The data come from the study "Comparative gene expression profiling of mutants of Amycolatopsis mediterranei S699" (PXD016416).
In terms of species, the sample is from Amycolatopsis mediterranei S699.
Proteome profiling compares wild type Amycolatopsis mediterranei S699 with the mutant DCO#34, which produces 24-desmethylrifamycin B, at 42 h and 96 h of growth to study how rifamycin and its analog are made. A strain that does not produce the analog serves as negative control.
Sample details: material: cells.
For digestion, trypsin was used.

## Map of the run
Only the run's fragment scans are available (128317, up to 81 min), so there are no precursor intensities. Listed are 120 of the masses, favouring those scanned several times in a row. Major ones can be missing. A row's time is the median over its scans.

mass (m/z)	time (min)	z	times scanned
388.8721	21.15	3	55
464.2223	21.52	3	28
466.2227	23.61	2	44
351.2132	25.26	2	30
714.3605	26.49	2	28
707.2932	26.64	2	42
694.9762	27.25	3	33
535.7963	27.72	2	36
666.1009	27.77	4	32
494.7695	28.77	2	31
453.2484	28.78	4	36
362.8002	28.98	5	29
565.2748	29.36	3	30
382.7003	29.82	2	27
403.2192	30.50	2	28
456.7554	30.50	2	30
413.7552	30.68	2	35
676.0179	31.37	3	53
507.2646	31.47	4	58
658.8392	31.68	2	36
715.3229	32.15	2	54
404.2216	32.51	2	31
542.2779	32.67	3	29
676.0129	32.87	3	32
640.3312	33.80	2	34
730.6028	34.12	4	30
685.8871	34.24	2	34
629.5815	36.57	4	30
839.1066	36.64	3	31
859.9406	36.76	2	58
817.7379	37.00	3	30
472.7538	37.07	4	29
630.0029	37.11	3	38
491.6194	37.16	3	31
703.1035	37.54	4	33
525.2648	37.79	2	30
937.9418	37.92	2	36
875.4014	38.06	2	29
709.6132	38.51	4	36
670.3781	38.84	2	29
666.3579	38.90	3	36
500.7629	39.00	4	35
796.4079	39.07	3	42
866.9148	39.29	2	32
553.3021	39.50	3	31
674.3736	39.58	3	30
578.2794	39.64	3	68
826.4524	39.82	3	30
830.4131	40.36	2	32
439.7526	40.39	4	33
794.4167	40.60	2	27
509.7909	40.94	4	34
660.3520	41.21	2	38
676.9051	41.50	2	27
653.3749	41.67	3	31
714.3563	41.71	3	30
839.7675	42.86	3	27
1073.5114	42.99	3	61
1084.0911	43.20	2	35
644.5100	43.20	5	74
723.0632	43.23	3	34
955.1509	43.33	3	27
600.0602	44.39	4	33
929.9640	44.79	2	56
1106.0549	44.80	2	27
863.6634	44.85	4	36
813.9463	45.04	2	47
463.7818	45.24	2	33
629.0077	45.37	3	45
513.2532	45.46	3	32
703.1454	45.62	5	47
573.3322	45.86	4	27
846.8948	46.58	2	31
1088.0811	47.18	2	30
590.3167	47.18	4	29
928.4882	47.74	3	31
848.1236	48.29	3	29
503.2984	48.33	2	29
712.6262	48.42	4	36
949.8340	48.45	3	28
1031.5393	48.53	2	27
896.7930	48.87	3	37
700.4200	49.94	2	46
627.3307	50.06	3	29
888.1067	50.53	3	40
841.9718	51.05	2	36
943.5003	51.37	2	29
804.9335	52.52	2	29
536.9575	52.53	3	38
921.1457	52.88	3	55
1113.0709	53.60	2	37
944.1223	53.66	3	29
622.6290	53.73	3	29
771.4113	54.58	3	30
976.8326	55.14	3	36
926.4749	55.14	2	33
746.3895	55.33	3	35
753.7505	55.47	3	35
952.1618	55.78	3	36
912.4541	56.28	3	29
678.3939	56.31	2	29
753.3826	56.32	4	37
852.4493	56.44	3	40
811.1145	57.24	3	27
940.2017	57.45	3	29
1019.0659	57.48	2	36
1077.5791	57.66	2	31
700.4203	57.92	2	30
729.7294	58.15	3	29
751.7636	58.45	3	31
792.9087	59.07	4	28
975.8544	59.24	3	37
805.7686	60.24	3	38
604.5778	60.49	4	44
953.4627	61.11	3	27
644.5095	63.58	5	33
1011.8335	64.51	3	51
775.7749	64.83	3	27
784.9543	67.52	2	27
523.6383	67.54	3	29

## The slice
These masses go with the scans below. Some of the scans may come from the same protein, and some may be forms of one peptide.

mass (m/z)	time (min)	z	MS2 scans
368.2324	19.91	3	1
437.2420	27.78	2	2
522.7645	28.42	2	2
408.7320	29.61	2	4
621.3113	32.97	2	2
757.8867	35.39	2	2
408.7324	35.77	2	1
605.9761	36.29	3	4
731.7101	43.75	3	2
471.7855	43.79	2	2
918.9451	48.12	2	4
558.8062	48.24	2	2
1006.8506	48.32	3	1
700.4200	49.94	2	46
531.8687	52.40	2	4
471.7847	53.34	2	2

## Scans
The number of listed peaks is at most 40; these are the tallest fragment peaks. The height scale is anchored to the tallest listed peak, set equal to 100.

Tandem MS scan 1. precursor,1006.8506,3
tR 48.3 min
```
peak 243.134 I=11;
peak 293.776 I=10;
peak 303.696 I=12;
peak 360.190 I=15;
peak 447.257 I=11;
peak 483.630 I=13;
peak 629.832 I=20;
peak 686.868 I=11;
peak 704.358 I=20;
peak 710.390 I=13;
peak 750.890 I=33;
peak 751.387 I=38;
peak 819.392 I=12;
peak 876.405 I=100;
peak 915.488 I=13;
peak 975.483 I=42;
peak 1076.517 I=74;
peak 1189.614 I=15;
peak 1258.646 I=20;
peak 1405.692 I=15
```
Interpreted peaks: none made
Ranked matches: none found

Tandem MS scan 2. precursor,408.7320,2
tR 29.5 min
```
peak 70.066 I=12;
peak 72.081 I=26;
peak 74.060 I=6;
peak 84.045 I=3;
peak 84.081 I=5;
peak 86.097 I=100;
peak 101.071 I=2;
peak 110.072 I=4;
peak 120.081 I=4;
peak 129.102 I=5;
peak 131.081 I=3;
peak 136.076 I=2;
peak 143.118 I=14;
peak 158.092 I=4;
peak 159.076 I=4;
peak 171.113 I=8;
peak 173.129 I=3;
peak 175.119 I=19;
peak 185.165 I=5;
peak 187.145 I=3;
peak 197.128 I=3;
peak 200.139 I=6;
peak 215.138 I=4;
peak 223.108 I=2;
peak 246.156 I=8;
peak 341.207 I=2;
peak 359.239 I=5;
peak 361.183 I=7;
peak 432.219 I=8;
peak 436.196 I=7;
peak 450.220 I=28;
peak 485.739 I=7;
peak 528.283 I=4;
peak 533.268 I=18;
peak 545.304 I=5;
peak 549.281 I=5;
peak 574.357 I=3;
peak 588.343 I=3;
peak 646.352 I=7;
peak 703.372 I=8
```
Interpreted peaks:
| m/z | ion |
|---|---|
| 175.119 | y1 +R |
| 361.183 | y3 +AD |
| 432.219 | y4 +A |
| 533.268 | y5 +T |
| 646.352 | y6 +L |
| 703.372 | y7 +G |
| 171.113 | b2 +LG |
| 158.092 | y1-NH3 |
| 143.118 | a2 |
| 187.145 | int(LT-CO) |
| 197.128 | int(LT-H2O) |
| 215.138 | int(LT) |
| 74.060 | immonium T |
| 86.097 | immonium L/I |
Ranked matches:
1. LGLTAADR 0.99
Source protein: TIGR03089 family protein (RAM_05105, A0A9R0NRU6)

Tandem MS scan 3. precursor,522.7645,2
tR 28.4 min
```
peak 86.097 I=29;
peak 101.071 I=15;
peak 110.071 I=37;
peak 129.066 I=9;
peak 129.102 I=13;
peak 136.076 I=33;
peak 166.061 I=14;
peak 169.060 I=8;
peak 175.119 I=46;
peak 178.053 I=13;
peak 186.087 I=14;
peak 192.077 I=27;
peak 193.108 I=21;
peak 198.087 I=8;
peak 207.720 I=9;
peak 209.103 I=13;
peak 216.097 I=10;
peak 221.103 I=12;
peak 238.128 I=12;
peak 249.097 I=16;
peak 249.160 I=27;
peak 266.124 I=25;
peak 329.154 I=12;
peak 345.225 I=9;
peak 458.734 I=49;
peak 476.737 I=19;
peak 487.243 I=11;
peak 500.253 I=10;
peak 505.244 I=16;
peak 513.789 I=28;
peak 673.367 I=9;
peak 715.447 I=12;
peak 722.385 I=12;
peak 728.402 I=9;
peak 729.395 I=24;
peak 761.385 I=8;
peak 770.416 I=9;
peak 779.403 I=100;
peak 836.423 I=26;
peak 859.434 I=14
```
Interpreted peaks:
| m/z | ion |
|---|---|
| 673.367 | y7 |
| 859.434 | y9 +AD |
| 186.087 | b2 +GQ |
| 129.102 | y1-H2O |
| 169.060 | b2-NH3 |
| 101.071 | immonium Q |
Ranked matches:
1. GQADFGPAGPK 0.60
Source protein: Cobalamin synthesis protein (RAM_21155, A0A9R0NXY3), if the peptide is right

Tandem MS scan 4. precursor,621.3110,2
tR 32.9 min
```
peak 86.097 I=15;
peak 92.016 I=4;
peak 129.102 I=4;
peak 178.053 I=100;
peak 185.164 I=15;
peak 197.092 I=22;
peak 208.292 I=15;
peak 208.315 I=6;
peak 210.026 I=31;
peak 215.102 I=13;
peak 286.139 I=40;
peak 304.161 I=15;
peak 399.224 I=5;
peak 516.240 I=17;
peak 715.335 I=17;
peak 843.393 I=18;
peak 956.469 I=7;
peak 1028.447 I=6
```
Interpreted peaks:
| m/z | ion |
|---|---|
| 304.161 | y2 +ER |
| 516.240 | y4 +PD |
| 715.335 | y6 +AQ |
| 843.393 | y7 +Q |
| 956.469 | y8 +I |
| 215.102 | b2 +(+42.01)-TA |
| 286.139 | b3 +A |
| 399.224 | b4 +I |
| 197.092 | b2-H2O |
| 86.097 | immonium L/I |
Ranked matches:
1. (+42.01)-TAAIQAQPDER 0.99
Source protein: Xylose transport system permease protein XylH (RAM_09570, A0A9R0U779)

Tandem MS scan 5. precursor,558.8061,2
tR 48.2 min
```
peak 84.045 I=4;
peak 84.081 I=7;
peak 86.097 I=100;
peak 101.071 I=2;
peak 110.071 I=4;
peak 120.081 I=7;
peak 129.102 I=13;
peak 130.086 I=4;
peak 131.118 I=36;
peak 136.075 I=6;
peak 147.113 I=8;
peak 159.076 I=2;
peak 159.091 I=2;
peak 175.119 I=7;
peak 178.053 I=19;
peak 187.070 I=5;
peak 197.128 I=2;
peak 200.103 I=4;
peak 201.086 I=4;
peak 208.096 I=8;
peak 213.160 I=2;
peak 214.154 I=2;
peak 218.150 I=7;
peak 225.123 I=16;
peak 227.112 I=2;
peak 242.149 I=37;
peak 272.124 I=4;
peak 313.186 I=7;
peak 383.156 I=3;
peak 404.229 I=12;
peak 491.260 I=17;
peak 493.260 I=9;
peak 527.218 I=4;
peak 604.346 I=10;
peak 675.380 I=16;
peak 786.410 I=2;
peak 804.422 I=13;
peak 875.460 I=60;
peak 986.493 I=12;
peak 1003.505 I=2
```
Interpreted peaks:
| m/z | ion |
|---|---|
| 147.113 | y1 +K |
| 218.150 | y2 +A |
| 404.229 | y3 +W |
| 491.260 | y4 +S |
| 604.346 | y5 +L |
| 675.380 | y6 +A |
| 804.422 | y7 +E |
| 875.460 | y8 +A |
| 242.149 | b2 +LQ |
| 313.186 | b3 +A |
| 129.102 | y1-H2O |
| 130.086 | y1-NH3 |
| 786.410 | y7-H2O |
| 986.493 | y9-NH3 |
| 493.260 | y9-H2O++ |
| 225.123 | b2-NH3 |
| 214.154 | a2 |
| 200.103 | int(QA) |
| 201.086 | int(AE) |
| 272.124 | int(AEA) |
| 84.045 | immonium E-H2O |
| 84.081 | immonium K-NH3 |
| 86.097 | immonium L/I |
| 101.071 | immonium Q |
| 159.091 | immonium W |
Ranked matches:
1. LQAEALSWAK 0.99
Source protein: Enoyl-CoA hydratase (RAM_43120, A0A9R0P6L3)

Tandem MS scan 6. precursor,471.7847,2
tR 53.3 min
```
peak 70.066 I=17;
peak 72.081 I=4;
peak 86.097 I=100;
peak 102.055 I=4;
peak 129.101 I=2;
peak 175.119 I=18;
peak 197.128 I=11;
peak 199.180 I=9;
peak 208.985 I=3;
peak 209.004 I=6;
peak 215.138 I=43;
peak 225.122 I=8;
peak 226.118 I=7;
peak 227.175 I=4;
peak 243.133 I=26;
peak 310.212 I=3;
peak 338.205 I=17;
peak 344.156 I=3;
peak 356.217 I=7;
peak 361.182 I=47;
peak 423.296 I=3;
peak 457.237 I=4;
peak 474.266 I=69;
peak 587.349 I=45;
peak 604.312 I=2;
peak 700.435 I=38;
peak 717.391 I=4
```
Interpreted peaks:
| m/z | ion |
|---|---|
| 175.119 | y1 +R |
| 361.182 | y3 +GE |
| 474.266 | y4 +L |
| 587.349 | y5 +L |
| 700.435 | y6 +L |
| 243.133 | b2 +EL |
| 356.217 | b3 +L |
| 344.156 | y3-NH3 |
| 457.237 | y4-NH3 |
| 225.122 | b2-H2O |
| 338.205 | b3-H2O |
| 102.055 | a1 |
| 215.138 | a2 |
| 199.180 | int(LL-CO) |
| 227.175 | int(LL) |
| 86.097 | immonium L/I |
Ranked matches:
1. ELLLLGER 0.99
Source protein: Enoyl-CoA hydratase (RAM_43120, A0A9R0P6L3)

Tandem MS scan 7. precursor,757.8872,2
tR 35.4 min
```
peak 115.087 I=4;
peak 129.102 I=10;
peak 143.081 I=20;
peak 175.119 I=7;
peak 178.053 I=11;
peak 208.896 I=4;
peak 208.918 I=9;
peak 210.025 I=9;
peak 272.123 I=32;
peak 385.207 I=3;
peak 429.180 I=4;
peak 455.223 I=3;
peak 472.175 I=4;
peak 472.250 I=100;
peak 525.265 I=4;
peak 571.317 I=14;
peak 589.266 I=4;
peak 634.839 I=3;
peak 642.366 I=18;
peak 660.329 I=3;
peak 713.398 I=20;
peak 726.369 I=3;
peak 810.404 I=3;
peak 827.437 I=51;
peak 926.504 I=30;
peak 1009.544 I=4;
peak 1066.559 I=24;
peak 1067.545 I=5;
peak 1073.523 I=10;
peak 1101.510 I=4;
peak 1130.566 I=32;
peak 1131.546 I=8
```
Interpreted peaks:
| m/z | ion |
|---|---|
| 175.119 | y1 +R |
| 472.250 | y4 +PAE |
| 571.317 | y5 +V |
| 642.366 | y6 +A |
| 713.398 | y7 +A |
| 827.437 | y8 +N |
| 926.504 | y9 +V |
| 1073.523 | y10 +M(+15.99) |
| 1130.566 | y11 +G |
| 143.081 | b2 +AA |
| 272.123 | b3 +E |
| 385.207 | b4 +L |
| 589.266 | b6 +GM(+15.99) |
| 455.223 | y4-NH3 |
| 810.404 | y8-NH3 |
| 1009.544 | y10-CH4SO |
| 1066.559 | y11-CH4SO |
| 525.265 | b6-CH4SO |
| 115.087 | a2 |
Ranked matches:
1. AAELGM(+15.99)VNAAVPAER 0.99
Source protein: Enoyl-CoA hydratase (RAM_43120, A0A9R0P6L3)

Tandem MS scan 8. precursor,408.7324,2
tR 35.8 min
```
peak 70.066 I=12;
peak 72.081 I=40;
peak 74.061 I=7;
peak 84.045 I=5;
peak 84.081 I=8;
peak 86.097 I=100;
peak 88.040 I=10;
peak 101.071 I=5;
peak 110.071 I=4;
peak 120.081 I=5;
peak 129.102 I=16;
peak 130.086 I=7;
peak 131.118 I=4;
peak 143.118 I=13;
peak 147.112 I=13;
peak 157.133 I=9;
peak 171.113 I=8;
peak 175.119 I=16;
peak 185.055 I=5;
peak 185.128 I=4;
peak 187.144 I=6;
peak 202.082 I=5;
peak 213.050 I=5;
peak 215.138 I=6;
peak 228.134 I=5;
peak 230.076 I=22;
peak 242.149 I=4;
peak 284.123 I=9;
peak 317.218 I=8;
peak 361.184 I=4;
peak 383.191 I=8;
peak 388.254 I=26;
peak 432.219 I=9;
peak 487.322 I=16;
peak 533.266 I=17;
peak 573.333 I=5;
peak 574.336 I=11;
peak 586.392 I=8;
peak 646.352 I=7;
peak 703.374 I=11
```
The same precursor as scan 2, but 6 min later. Shared peaks include scan 2's b2, y1, y3, y4, y5, y6 and y7.
Interpreted peaks:
| m/z | ion |
|---|---|
| 175.119 | y1 +R |
| 361.184 | y3 +AD |
| 432.219 | y4 +A |
| 533.266 | y5 +T |
| 646.352 | y6 +L |
| 703.374 | y7 +G |
| 171.113 | b2 +LG |
| 143.118 | a2 |
| 74.061 | immonium T |
| 86.097 | immonium L/I |
| 88.040 | immonium D |
Ranked matches:
1. LGLTAADR 0.95
Source protein: TIGR03089 family protein (RAM_05105, A0A9R0NRU6)
Another precursor seems to contribute: DNVVAGLK (2+, m/z 408.24): y1 147.112, b2 230.076, y3 317.218, y4 388.254, y5 487.322, y6 586.392

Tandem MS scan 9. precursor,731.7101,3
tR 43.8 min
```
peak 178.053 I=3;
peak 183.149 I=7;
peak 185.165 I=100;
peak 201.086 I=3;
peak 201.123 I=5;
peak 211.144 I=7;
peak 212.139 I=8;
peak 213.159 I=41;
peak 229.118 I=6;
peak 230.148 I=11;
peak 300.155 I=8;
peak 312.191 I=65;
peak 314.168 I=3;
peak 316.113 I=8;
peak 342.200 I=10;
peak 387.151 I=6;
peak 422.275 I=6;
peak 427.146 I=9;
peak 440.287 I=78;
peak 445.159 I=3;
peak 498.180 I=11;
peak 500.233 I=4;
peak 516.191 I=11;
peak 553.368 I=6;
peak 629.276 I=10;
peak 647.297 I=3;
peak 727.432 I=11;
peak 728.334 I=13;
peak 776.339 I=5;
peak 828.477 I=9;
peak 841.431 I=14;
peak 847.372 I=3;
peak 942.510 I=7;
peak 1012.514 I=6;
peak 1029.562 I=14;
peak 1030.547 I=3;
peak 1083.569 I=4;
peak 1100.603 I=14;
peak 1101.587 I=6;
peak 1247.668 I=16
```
Interpreted peaks: none made
Ranked matches: no confident match

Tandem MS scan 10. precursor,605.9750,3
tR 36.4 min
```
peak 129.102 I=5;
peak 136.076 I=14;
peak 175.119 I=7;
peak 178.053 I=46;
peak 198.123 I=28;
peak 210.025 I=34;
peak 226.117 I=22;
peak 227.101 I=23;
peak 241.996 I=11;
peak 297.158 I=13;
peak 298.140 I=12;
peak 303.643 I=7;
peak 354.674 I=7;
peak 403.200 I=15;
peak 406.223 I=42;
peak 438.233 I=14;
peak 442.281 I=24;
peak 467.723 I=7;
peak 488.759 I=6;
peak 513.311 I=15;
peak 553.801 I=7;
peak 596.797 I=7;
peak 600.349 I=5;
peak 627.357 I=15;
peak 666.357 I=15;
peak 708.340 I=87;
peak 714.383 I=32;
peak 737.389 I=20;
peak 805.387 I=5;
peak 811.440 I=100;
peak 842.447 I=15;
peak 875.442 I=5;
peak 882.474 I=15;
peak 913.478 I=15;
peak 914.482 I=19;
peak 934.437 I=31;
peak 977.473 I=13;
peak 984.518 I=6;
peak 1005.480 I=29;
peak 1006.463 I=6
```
Interpreted peaks:
| m/z | ion |
|---|---|
| 175.119 | y1 +R |
| 442.281 | y4 +PGL |
| 513.311 | y5 +A |
| 627.357 | y6 +N |
| 714.383 | y7 +S |
| 811.440 | y8 +P |
| 406.223 | y8++ |
| 882.474 | y9 +A |
| 297.158 | b7++ |
| 708.340 | b8 +D |
| 354.674 | b8++ |
| 805.387 | b9 +P |
| 403.200 | b9++ |
| 934.437 | b10 +E |
| 467.723 | b10++ |
| 1005.480 | b11 +A |
| 977.473 | a11 |
| 226.117 | int(PAG) |
| 227.101 | int(PE) |
| 298.140 | int(PEA) |
Ranked matches:
1. RPAGPGGDPEAPSNAPGLR 0.99
Source protein: VOC domain-containing protein (RAM_13555, A0A9R0U7X4)

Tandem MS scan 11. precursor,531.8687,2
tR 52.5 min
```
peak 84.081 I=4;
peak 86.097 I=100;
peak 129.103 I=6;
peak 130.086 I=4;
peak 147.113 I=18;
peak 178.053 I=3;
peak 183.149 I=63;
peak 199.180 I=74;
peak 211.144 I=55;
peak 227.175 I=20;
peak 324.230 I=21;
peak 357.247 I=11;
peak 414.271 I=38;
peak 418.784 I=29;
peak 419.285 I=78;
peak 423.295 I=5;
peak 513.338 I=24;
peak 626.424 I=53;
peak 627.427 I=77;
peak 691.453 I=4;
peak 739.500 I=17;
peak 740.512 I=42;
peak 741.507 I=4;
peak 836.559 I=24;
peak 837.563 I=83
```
Interpreted peaks:
| m/z | ion |
|---|---|
| 147.113 | y1 +K |
| 357.247 | y3 +PL |
| 414.271 | y4 +G |
| 513.338 | y5 +V |
| 626.424 | y6 +L |
| 739.500 | y7 +L |
| 836.559 | y8 +P |
| 418.784 | y8++ |
| 227.175 | b2 +LL |
| 324.230 | b3 +P |
| 129.103 | y1-H2O |
| 130.086 | y1-NH3 |
| 199.180 | a2 |
| 183.149 | int(LP-CO) |
| 211.144 | int(LP) |
| 423.295 | int(PLLV) |
| 84.081 | immonium K-NH3 |
| 86.097 | immonium L/I |
Ranked matches:
1. LLPLLVGPLK 0.99
Source protein: Enoyl-CoA hydratase (RAM_43120, A0A9R0P6L3)

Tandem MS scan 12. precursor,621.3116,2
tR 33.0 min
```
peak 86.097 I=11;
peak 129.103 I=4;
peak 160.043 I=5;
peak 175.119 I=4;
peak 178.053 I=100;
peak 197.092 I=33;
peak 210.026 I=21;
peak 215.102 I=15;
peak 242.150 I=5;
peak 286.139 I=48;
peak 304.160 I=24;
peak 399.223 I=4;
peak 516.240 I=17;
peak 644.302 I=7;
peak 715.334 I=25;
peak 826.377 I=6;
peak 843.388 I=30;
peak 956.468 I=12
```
Same precursor as scan 4 and at about the same time. The peaks in common include that scan's b2, b3, b4, y2, y4, y6, y7 and y8.
Interpreted peaks:
| m/z | ion |
|---|---|
| 175.119 | y1 +R |
| 304.160 | y2 +E |
| 516.240 | y4 +PD |
| 644.302 | y5 +Q |
| 715.334 | y6 +A |
| 843.388 | y7 +Q |
| 956.468 | y8 +I |
| 215.102 | b2 +(+42.01)-TA |
| 286.139 | b3 +A |
| 399.223 | b4 +I |
| 826.377 | y7-NH3 |
| 197.092 | b2-H2O |
| 242.150 | int(IQ) |
| 86.097 | immonium L/I |
Ranked matches:
1. (+42.01)-TAAIQAQPDER 0.99
Source protein: Xylose transport system permease protein XylH (RAM_09570, A0A9R0U779)

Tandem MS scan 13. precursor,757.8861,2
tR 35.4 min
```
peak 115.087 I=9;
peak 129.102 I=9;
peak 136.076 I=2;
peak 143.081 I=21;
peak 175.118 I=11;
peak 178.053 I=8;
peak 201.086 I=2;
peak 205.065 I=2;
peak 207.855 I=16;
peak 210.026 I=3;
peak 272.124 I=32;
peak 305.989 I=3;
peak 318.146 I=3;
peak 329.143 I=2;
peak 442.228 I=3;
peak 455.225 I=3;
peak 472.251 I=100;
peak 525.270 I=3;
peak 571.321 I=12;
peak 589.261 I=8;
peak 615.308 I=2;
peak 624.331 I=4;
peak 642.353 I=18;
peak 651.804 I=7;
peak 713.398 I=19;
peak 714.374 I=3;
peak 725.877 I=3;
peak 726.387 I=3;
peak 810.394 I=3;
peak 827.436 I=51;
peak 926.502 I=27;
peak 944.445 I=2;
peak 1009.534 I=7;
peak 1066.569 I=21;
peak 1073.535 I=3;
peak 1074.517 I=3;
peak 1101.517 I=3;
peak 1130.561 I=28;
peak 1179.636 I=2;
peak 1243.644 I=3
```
Same precursor as scan 7 and at about the same time. Shared peaks include scan 7's y4, y5, y6, y7, y8, y9, y10 and y11.
Interpreted peaks:
| m/z | ion |
|---|---|
| 175.118 | y1 +R |
| 472.251 | y4 +PAE |
| 571.321 | y5 +V |
| 642.353 | y6 +A |
| 713.398 | y7 +A |
| 827.436 | y8 +N |
| 926.502 | y9 +V |
| 1073.535 | y10 +M(+15.99) |
| 1130.561 | y11 +G |
| 1243.644 | y12 +L |
| 143.081 | b2 +AA |
| 272.124 | b3 +E |
| 442.228 | b5 +LG |
| 589.261 | b6 +M(+15.99) |
| 944.445 | b10 |
| 455.225 | y4-NH3 |
| 1009.534 | y10-CH4SO |
| 624.331 | b7-CH4SO |
| 115.087 | a2 |
| 201.086 | int(AE) |
| 205.065 | int(GM(+15.99)) |
| 318.146 | int(LGM(+15.99)) |
Ranked matches:
1. AAELGM(+15.99)VNAAVPAER 0.99
Source protein: Enoyl-CoA hydratase (RAM_43120, A0A9R0P6L3)

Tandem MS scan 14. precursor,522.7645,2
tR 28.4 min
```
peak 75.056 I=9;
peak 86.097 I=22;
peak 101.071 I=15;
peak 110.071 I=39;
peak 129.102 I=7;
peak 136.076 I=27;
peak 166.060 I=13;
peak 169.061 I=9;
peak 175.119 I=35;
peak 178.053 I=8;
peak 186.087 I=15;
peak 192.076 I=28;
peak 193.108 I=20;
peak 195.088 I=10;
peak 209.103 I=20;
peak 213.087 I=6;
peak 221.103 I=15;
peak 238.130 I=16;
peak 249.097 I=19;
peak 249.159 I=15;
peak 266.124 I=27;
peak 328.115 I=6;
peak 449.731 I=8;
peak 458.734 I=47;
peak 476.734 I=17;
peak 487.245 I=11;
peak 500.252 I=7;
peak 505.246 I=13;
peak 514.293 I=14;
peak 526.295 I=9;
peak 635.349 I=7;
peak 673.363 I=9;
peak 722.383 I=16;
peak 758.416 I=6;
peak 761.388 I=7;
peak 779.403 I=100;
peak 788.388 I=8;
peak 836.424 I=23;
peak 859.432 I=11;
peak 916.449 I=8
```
Interpreted peaks:
| m/z | ion |
|---|---|
| 526.295 | y6 |
| 673.363 | y7 +F |
| 788.388 | y8 +D |
| 859.432 | y9 +A |
| 186.087 | b2 +GQ |
| 129.102 | y1-H2O |
| 169.061 | b2-NH3 |
| 101.071 | immonium Q |
Ranked matches:
1. GQADFGPAGPK 0.90
Source protein: Cobalamin synthesis protein (RAM_21155, A0A9R0NXY3)

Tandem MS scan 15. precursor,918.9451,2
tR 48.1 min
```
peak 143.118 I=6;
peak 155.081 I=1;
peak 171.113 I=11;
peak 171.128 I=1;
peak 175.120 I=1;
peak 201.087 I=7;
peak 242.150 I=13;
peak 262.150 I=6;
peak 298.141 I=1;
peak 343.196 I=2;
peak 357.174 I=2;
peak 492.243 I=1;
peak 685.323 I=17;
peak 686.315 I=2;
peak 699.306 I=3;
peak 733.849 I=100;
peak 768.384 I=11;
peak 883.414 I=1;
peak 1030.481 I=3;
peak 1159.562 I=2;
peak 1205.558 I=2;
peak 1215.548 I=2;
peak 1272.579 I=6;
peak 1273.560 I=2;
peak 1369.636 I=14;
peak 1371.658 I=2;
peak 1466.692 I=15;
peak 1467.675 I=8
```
Interpreted peaks:
| m/z | ion |
|---|---|
| 175.120 | y1 +R |
| 262.150 | y2 +S |
| 492.243 | y4 +TE |
| 768.384 | y6 +YL |
| 883.414 | y7 +D |
| 1030.481 | y8 +F |
| 1272.579 | y12 |
| 1369.636 | y13 +P |
| 685.323 | y13++ |
| 1466.692 | y14 +P |
| 733.849 | y14++ |
| 171.113 | b2 +GL |
| 242.150 | b3 +A |
| 143.118 | a2 |
| 155.081 | int(PG) |
| 201.087 | int(AE) |
| 298.141 | int(AEP) |
Ranked matches:
1. GLAEPPGGGAFDYLTESR 0.99
Source protein: TIGR03089 family protein (RAM_05105, A0A9R0NRU6)

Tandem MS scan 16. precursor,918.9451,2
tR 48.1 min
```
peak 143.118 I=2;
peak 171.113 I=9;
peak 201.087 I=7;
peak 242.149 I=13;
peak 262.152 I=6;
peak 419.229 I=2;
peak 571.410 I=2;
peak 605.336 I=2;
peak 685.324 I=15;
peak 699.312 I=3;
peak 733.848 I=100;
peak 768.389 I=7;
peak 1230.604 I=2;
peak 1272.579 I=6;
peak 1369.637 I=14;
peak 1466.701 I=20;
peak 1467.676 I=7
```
Same precursor as scan 15 and at about the same time. Recurring here: scan 15's b3, y2, y6, y12, y13, y13++, y14 and y14++.
Interpreted peaks:
| m/z | ion |
|---|---|
| 262.152 | y2 +SR |
| 605.336 | y5 +LTE |
| 768.389 | y6 +Y |
| 1272.579 | y12 |
| 1369.637 | y13 +P |
| 685.324 | y13++ |
| 1466.701 | y14 +P |
| 733.848 | y14++ |
| 171.113 | b2 +GL |
| 242.149 | b3 +A |
| 143.118 | a2 |
| 201.087 | int(AE) |
Ranked matches:
1. GLAEPPGGGAFDYLTESR 0.90
Source protein: TIGR03089 family protein (RAM_05105, A0A9R0NRU6)

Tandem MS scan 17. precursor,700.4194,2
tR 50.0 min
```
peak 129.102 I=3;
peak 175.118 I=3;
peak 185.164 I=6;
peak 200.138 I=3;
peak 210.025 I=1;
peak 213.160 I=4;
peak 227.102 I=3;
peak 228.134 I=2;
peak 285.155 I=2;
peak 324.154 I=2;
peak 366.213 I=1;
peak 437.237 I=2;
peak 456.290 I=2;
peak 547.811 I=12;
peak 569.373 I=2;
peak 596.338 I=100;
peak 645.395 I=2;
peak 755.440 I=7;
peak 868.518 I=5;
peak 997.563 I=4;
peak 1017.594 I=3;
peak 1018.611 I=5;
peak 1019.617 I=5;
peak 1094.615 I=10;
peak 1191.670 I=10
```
Interpreted peaks:
| m/z | ion |
|---|---|
| 175.118 | y1 +R |
| 645.395 | y5 |
| 755.440 | b7 |
| 868.518 | b8 +L |
| 1094.615 | b10-H2O |
| 547.811 | b10-H2O++ |
Ranked matches:
1. TIRALAELPFLR 0.40
Source protein: DUF2252 domain-containing protein (RAM_13635, A0A9R0NVA8), if the peptide is right

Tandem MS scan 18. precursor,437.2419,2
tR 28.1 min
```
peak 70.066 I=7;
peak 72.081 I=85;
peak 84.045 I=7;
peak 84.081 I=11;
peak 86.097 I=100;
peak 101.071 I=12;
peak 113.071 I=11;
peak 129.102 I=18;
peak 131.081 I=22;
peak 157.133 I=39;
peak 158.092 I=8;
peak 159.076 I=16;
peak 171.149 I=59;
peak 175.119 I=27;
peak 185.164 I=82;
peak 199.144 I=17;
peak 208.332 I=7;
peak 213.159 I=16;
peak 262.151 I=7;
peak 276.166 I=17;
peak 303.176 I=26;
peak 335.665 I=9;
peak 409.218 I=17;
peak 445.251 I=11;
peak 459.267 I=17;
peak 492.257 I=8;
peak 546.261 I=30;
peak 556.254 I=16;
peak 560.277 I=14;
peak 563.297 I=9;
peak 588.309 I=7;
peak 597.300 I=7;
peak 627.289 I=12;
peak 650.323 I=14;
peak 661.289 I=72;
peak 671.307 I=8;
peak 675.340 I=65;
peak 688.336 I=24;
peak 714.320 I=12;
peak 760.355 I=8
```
Interpreted peaks:
| m/z | ion |
|---|---|
| 175.119 | y1 +R |
| 303.176 | y3 +GA |
| 459.267 | y5 +GV |
| 588.309 | y6 +E |
| 675.340 | y7 +S |
| 199.144 | b2 +VV |
| 158.092 | y1-NH3 |
| 171.149 | a2 |
| 72.081 | immonium V |
| 84.045 | immonium E-H2O |
Ranked matches:
1. VVSEGVGAR 0.99
Source protein: TIGR03089 family protein (RAM_05105, A0A9R0NRU6)
Another precursor seems to contribute: ASSAM(+15.99)FSR (2+, m/z 436.70): b2 159.076, y2 262.151, y3 409.218, y4 556.254, y5 627.289, y6 714.320

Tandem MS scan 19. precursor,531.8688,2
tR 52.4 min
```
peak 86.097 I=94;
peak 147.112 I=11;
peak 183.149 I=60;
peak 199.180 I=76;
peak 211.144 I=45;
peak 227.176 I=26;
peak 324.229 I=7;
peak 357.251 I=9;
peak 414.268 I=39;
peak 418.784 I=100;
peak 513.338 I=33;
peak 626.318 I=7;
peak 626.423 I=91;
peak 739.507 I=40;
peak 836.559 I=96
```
The same precursor as scan 11 and at about the same time. Recurring here: that scan's y1, y3, y4, y5, y6, y7, y8 and y8++.
Interpreted peaks:
| m/z | ion |
|---|---|
| 147.112 | y1 +K |
| 357.251 | y3 +PL |
| 414.268 | y4 +G |
| 513.338 | y5 +V |
| 626.423 | y6 +L |
| 739.507 | y7 +L |
| 836.559 | y8 +P |
| 418.784 | y8++ |
| 227.176 | b2 +LL |
| 324.229 | b3 +P |
| 199.180 | a2 |
| 183.149 | int(LP-CO) |
| 211.144 | int(LP) |
| 86.097 | immonium L/I |
Ranked matches:
1. LLPLLVGPLK 0.99
Source protein: Enoyl-CoA hydratase (RAM_43120, A0A9R0P6L3)

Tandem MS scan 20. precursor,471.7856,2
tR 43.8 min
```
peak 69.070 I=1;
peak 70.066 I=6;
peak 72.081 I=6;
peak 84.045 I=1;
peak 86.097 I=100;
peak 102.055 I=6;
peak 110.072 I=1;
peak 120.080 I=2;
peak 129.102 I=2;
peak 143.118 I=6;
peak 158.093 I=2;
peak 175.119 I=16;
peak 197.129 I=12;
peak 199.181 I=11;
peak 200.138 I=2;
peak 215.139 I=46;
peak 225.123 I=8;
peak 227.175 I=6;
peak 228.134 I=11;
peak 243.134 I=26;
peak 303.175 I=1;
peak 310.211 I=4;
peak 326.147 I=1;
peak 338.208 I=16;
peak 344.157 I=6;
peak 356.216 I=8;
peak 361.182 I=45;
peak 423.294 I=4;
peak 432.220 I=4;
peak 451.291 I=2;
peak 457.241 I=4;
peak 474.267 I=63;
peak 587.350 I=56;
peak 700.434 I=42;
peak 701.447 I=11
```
Same precursor as scan 6, but 10 min earlier. Shared peaks include that scan's b2, b3, y1, y3, y4, y5 and y6.
Interpreted peaks:
| m/z | ion |
|---|---|
| 175.119 | y1 +R |
| 361.182 | y3 +GE |
| 474.267 | y4 +L |
| 587.350 | y5 +L |
| 700.434 | y6 +L |
| 243.134 | b2 +EL |
| 356.216 | b3 +L |
| 158.093 | y1-NH3 |
| 344.157 | y3-NH3 |
| 457.241 | y4-NH3 |
| 225.123 | b2-H2O |
| 338.208 | b3-H2O |
| 451.291 | b4-H2O |
| 102.055 | a1 |
| 215.139 | a2 |
| 199.181 | int(LL-CO) |
| 227.175 | int(LL) |
| 84.045 | immonium E-H2O |
| 86.097 | immonium L/I |
Ranked matches:
1. ELLLLGER 0.99
Source protein: Enoyl-CoA hydratase (RAM_43120, A0A9R0P6L3)

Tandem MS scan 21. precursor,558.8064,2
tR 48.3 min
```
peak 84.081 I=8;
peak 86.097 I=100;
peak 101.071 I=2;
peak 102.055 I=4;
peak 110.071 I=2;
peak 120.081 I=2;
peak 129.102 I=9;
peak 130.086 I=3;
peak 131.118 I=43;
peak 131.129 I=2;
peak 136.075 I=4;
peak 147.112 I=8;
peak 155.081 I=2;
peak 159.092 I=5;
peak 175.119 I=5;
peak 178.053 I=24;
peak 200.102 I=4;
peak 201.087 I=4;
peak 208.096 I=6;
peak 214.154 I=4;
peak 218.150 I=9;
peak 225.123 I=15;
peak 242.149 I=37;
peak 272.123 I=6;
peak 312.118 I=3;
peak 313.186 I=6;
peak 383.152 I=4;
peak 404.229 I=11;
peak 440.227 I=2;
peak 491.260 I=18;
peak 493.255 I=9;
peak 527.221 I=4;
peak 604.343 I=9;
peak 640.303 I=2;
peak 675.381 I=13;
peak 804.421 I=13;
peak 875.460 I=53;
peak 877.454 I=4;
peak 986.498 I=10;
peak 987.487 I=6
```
Same precursor as scan 5 and at about the same time. Recurring here: that scan's y1, y2, y3, y4, y5, y6, y7 and y8.
Interpreted peaks:
| m/z | ion |
|---|---|
| 147.112 | y1 +K |
| 218.150 | y2 +A |
| 404.229 | y3 +W |
| 491.260 | y4 +S |
| 604.343 | y5 +L |
| 675.381 | y6 +A |
| 804.421 | y7 +E |
| 875.460 | y8 +A |
| 242.149 | b2 +LQ |
| 313.186 | b3 +A |
| 129.102 | y1-H2O |
| 130.086 | y1-NH3 |
| 986.498 | y9-NH3 |
| 493.255 | y9-H2O++ |
| 225.123 | b2-NH3 |
| 214.154 | a2 |
| 200.102 | int(QA) |
| 201.087 | int(AE) |
| 272.123 | int(AEA) |
| 84.081 | immonium K-NH3 |
| 86.097 | immonium L/I |
| 101.071 | immonium Q |
| 102.055 | immonium E |
| 159.092 | immonium W |
Ranked matches:
1. LQAEALSWAK 0.99
Source protein: Enoyl-CoA hydratase (RAM_43120, A0A9R0P6L3)

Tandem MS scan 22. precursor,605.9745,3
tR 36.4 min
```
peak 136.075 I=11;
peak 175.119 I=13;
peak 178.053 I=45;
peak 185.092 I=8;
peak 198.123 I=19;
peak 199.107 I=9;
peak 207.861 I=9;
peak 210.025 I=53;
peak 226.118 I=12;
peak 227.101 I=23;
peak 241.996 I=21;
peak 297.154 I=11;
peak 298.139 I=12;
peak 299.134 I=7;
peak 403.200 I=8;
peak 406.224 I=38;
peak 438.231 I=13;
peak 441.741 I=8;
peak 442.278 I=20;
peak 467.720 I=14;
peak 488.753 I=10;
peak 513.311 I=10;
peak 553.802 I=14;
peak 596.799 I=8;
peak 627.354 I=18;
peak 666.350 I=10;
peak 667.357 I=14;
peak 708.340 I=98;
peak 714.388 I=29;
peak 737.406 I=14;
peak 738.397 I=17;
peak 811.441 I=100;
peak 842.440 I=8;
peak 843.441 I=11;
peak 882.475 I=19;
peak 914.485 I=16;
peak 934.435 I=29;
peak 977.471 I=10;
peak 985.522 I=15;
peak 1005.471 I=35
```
The same precursor as scan 10 and at about the same time. The peaks in common include that scan's y1, y4, y5, y6, y7, y8, y8++ and y9.
Interpreted peaks:
| m/z | ion |
|---|---|
| 175.119 | y1 +R |
| 442.278 | y4 +PGL |
| 513.311 | y5 +A |
| 627.354 | y6 +N |
| 714.388 | y7 +S |
| 811.441 | y8 +P |
| 406.224 | y8++ |
| 882.475 | y9 +A |
| 441.741 | y9++ |
| 708.340 | b8 |
| 403.200 | b9++ +P |
| 934.435 | b10 +E |
| 467.720 | b10++ |
| 1005.471 | b11 +A |
| 977.471 | a11 |
| 185.092 | int(PS) |
| 199.107 | int(PE-CO) |
| 226.118 | int(PAG) |
| 227.101 | int(PE) |
| 298.139 | int(PEA) |
| 299.134 | int(PSN) |
Ranked matches:
1. RPAGPGGDPEAPSNAPGLR 0.99
Source protein: VOC domain-containing protein (RAM_13555, A0A9R0U7X4)

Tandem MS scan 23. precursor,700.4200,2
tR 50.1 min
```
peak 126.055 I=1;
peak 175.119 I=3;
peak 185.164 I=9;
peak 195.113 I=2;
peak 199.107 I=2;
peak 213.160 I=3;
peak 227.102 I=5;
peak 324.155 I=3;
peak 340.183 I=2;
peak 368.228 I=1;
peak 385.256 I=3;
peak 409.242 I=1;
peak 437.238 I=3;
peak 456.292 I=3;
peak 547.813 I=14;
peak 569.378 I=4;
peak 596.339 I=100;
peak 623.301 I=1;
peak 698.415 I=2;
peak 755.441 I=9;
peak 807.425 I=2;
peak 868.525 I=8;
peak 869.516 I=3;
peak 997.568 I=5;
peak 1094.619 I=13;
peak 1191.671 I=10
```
Interpreted peaks:
| m/z | ion |
|---|---|
| 175.119 | y1 +R |
| 755.441 | b7 |
| 868.525 | b8 +L |
| 1094.619 | b10-H2O |
| 547.813 | b10-H2O++ |
Ranked matches:
1. TIRALAELPFLR 0.60
Source protein: DUF2252 domain-containing protein (RAM_13635, A0A9R0NVA8), if the peptide is right

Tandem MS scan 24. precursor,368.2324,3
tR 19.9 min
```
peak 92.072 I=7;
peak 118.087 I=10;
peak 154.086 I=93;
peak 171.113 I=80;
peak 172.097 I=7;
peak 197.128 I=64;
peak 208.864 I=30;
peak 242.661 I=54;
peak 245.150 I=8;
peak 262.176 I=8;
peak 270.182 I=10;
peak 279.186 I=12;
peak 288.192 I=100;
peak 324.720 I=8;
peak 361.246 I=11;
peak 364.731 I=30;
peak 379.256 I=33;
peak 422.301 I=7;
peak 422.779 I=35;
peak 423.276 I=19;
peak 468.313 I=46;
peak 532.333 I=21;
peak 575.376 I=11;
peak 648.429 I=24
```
Interpreted peaks: none made
Ranked matches: no reliable match

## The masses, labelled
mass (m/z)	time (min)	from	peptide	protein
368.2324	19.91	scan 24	unassigned	-
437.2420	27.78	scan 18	VVSEGVGAR	TIGR03089 family protein (A0A9R0NRU6)
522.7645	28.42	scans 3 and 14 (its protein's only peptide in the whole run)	GQADFGPAGPK	Cobalamin synthesis protein (A0A9R0NXY3) (rests on one peptide)
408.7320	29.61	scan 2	LGLTAADR	TIGR03089 family protein (A0A9R0NRU6)
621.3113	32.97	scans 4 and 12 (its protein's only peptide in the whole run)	(+42.01)-TAAIQAQPDER	Xylose transport system permease protein XylH (A0A9R0U779) (rests on one peptide)
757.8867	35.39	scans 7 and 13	AAELGM(+15.99)VNAAVPAER	Enoyl-CoA hydratase (A0A9R0P6L3)
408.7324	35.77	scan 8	LGLTAADR	TIGR03089 family protein (A0A9R0NRU6)
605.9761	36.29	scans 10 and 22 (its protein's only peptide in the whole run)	RPAGPGGDPEAPSNAPGLR	VOC domain-containing protein (A0A9R0U7X4) (rests on one peptide)
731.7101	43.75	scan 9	unassigned	-
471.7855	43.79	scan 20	ELLLLGER	Enoyl-CoA hydratase (A0A9R0P6L3)
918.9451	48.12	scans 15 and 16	GLAEPPGGGAFDYLTESR	TIGR03089 family protein (A0A9R0NRU6)
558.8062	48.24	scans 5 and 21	LQAEALSWAK	Enoyl-CoA hydratase (A0A9R0P6L3)
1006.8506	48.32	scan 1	unassigned	-
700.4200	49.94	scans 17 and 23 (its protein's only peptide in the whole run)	TIRALAELPFLR (uncertain)	DUF2252 domain-containing protein (A0A9R0NVA8), if the peptide is right (rests on one peptide)
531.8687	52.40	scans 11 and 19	LLPLLVGPLK	Enoyl-CoA hydratase (A0A9R0P6L3)
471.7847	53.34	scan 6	ELLLLGER	Enoyl-CoA hydratase (A0A9R0P6L3)

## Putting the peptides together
- Scans 2, 8, 15, 16 and 18: 3 peptides of TIGR03089 family protein (RAM_05105, A0A9R0NRU6). These scans cover residues 83-91, 119-136 and 174-181 of its 234 residues.
- Scans 5, 6, 7, 11, 13, 19, 20 and 21: 4 peptides of Enoyl-CoA hydratase (RAM_43120, A0A9R0P6L3). These scans cover residues 142-151, 154-161 and 167-191 of its 245 residues.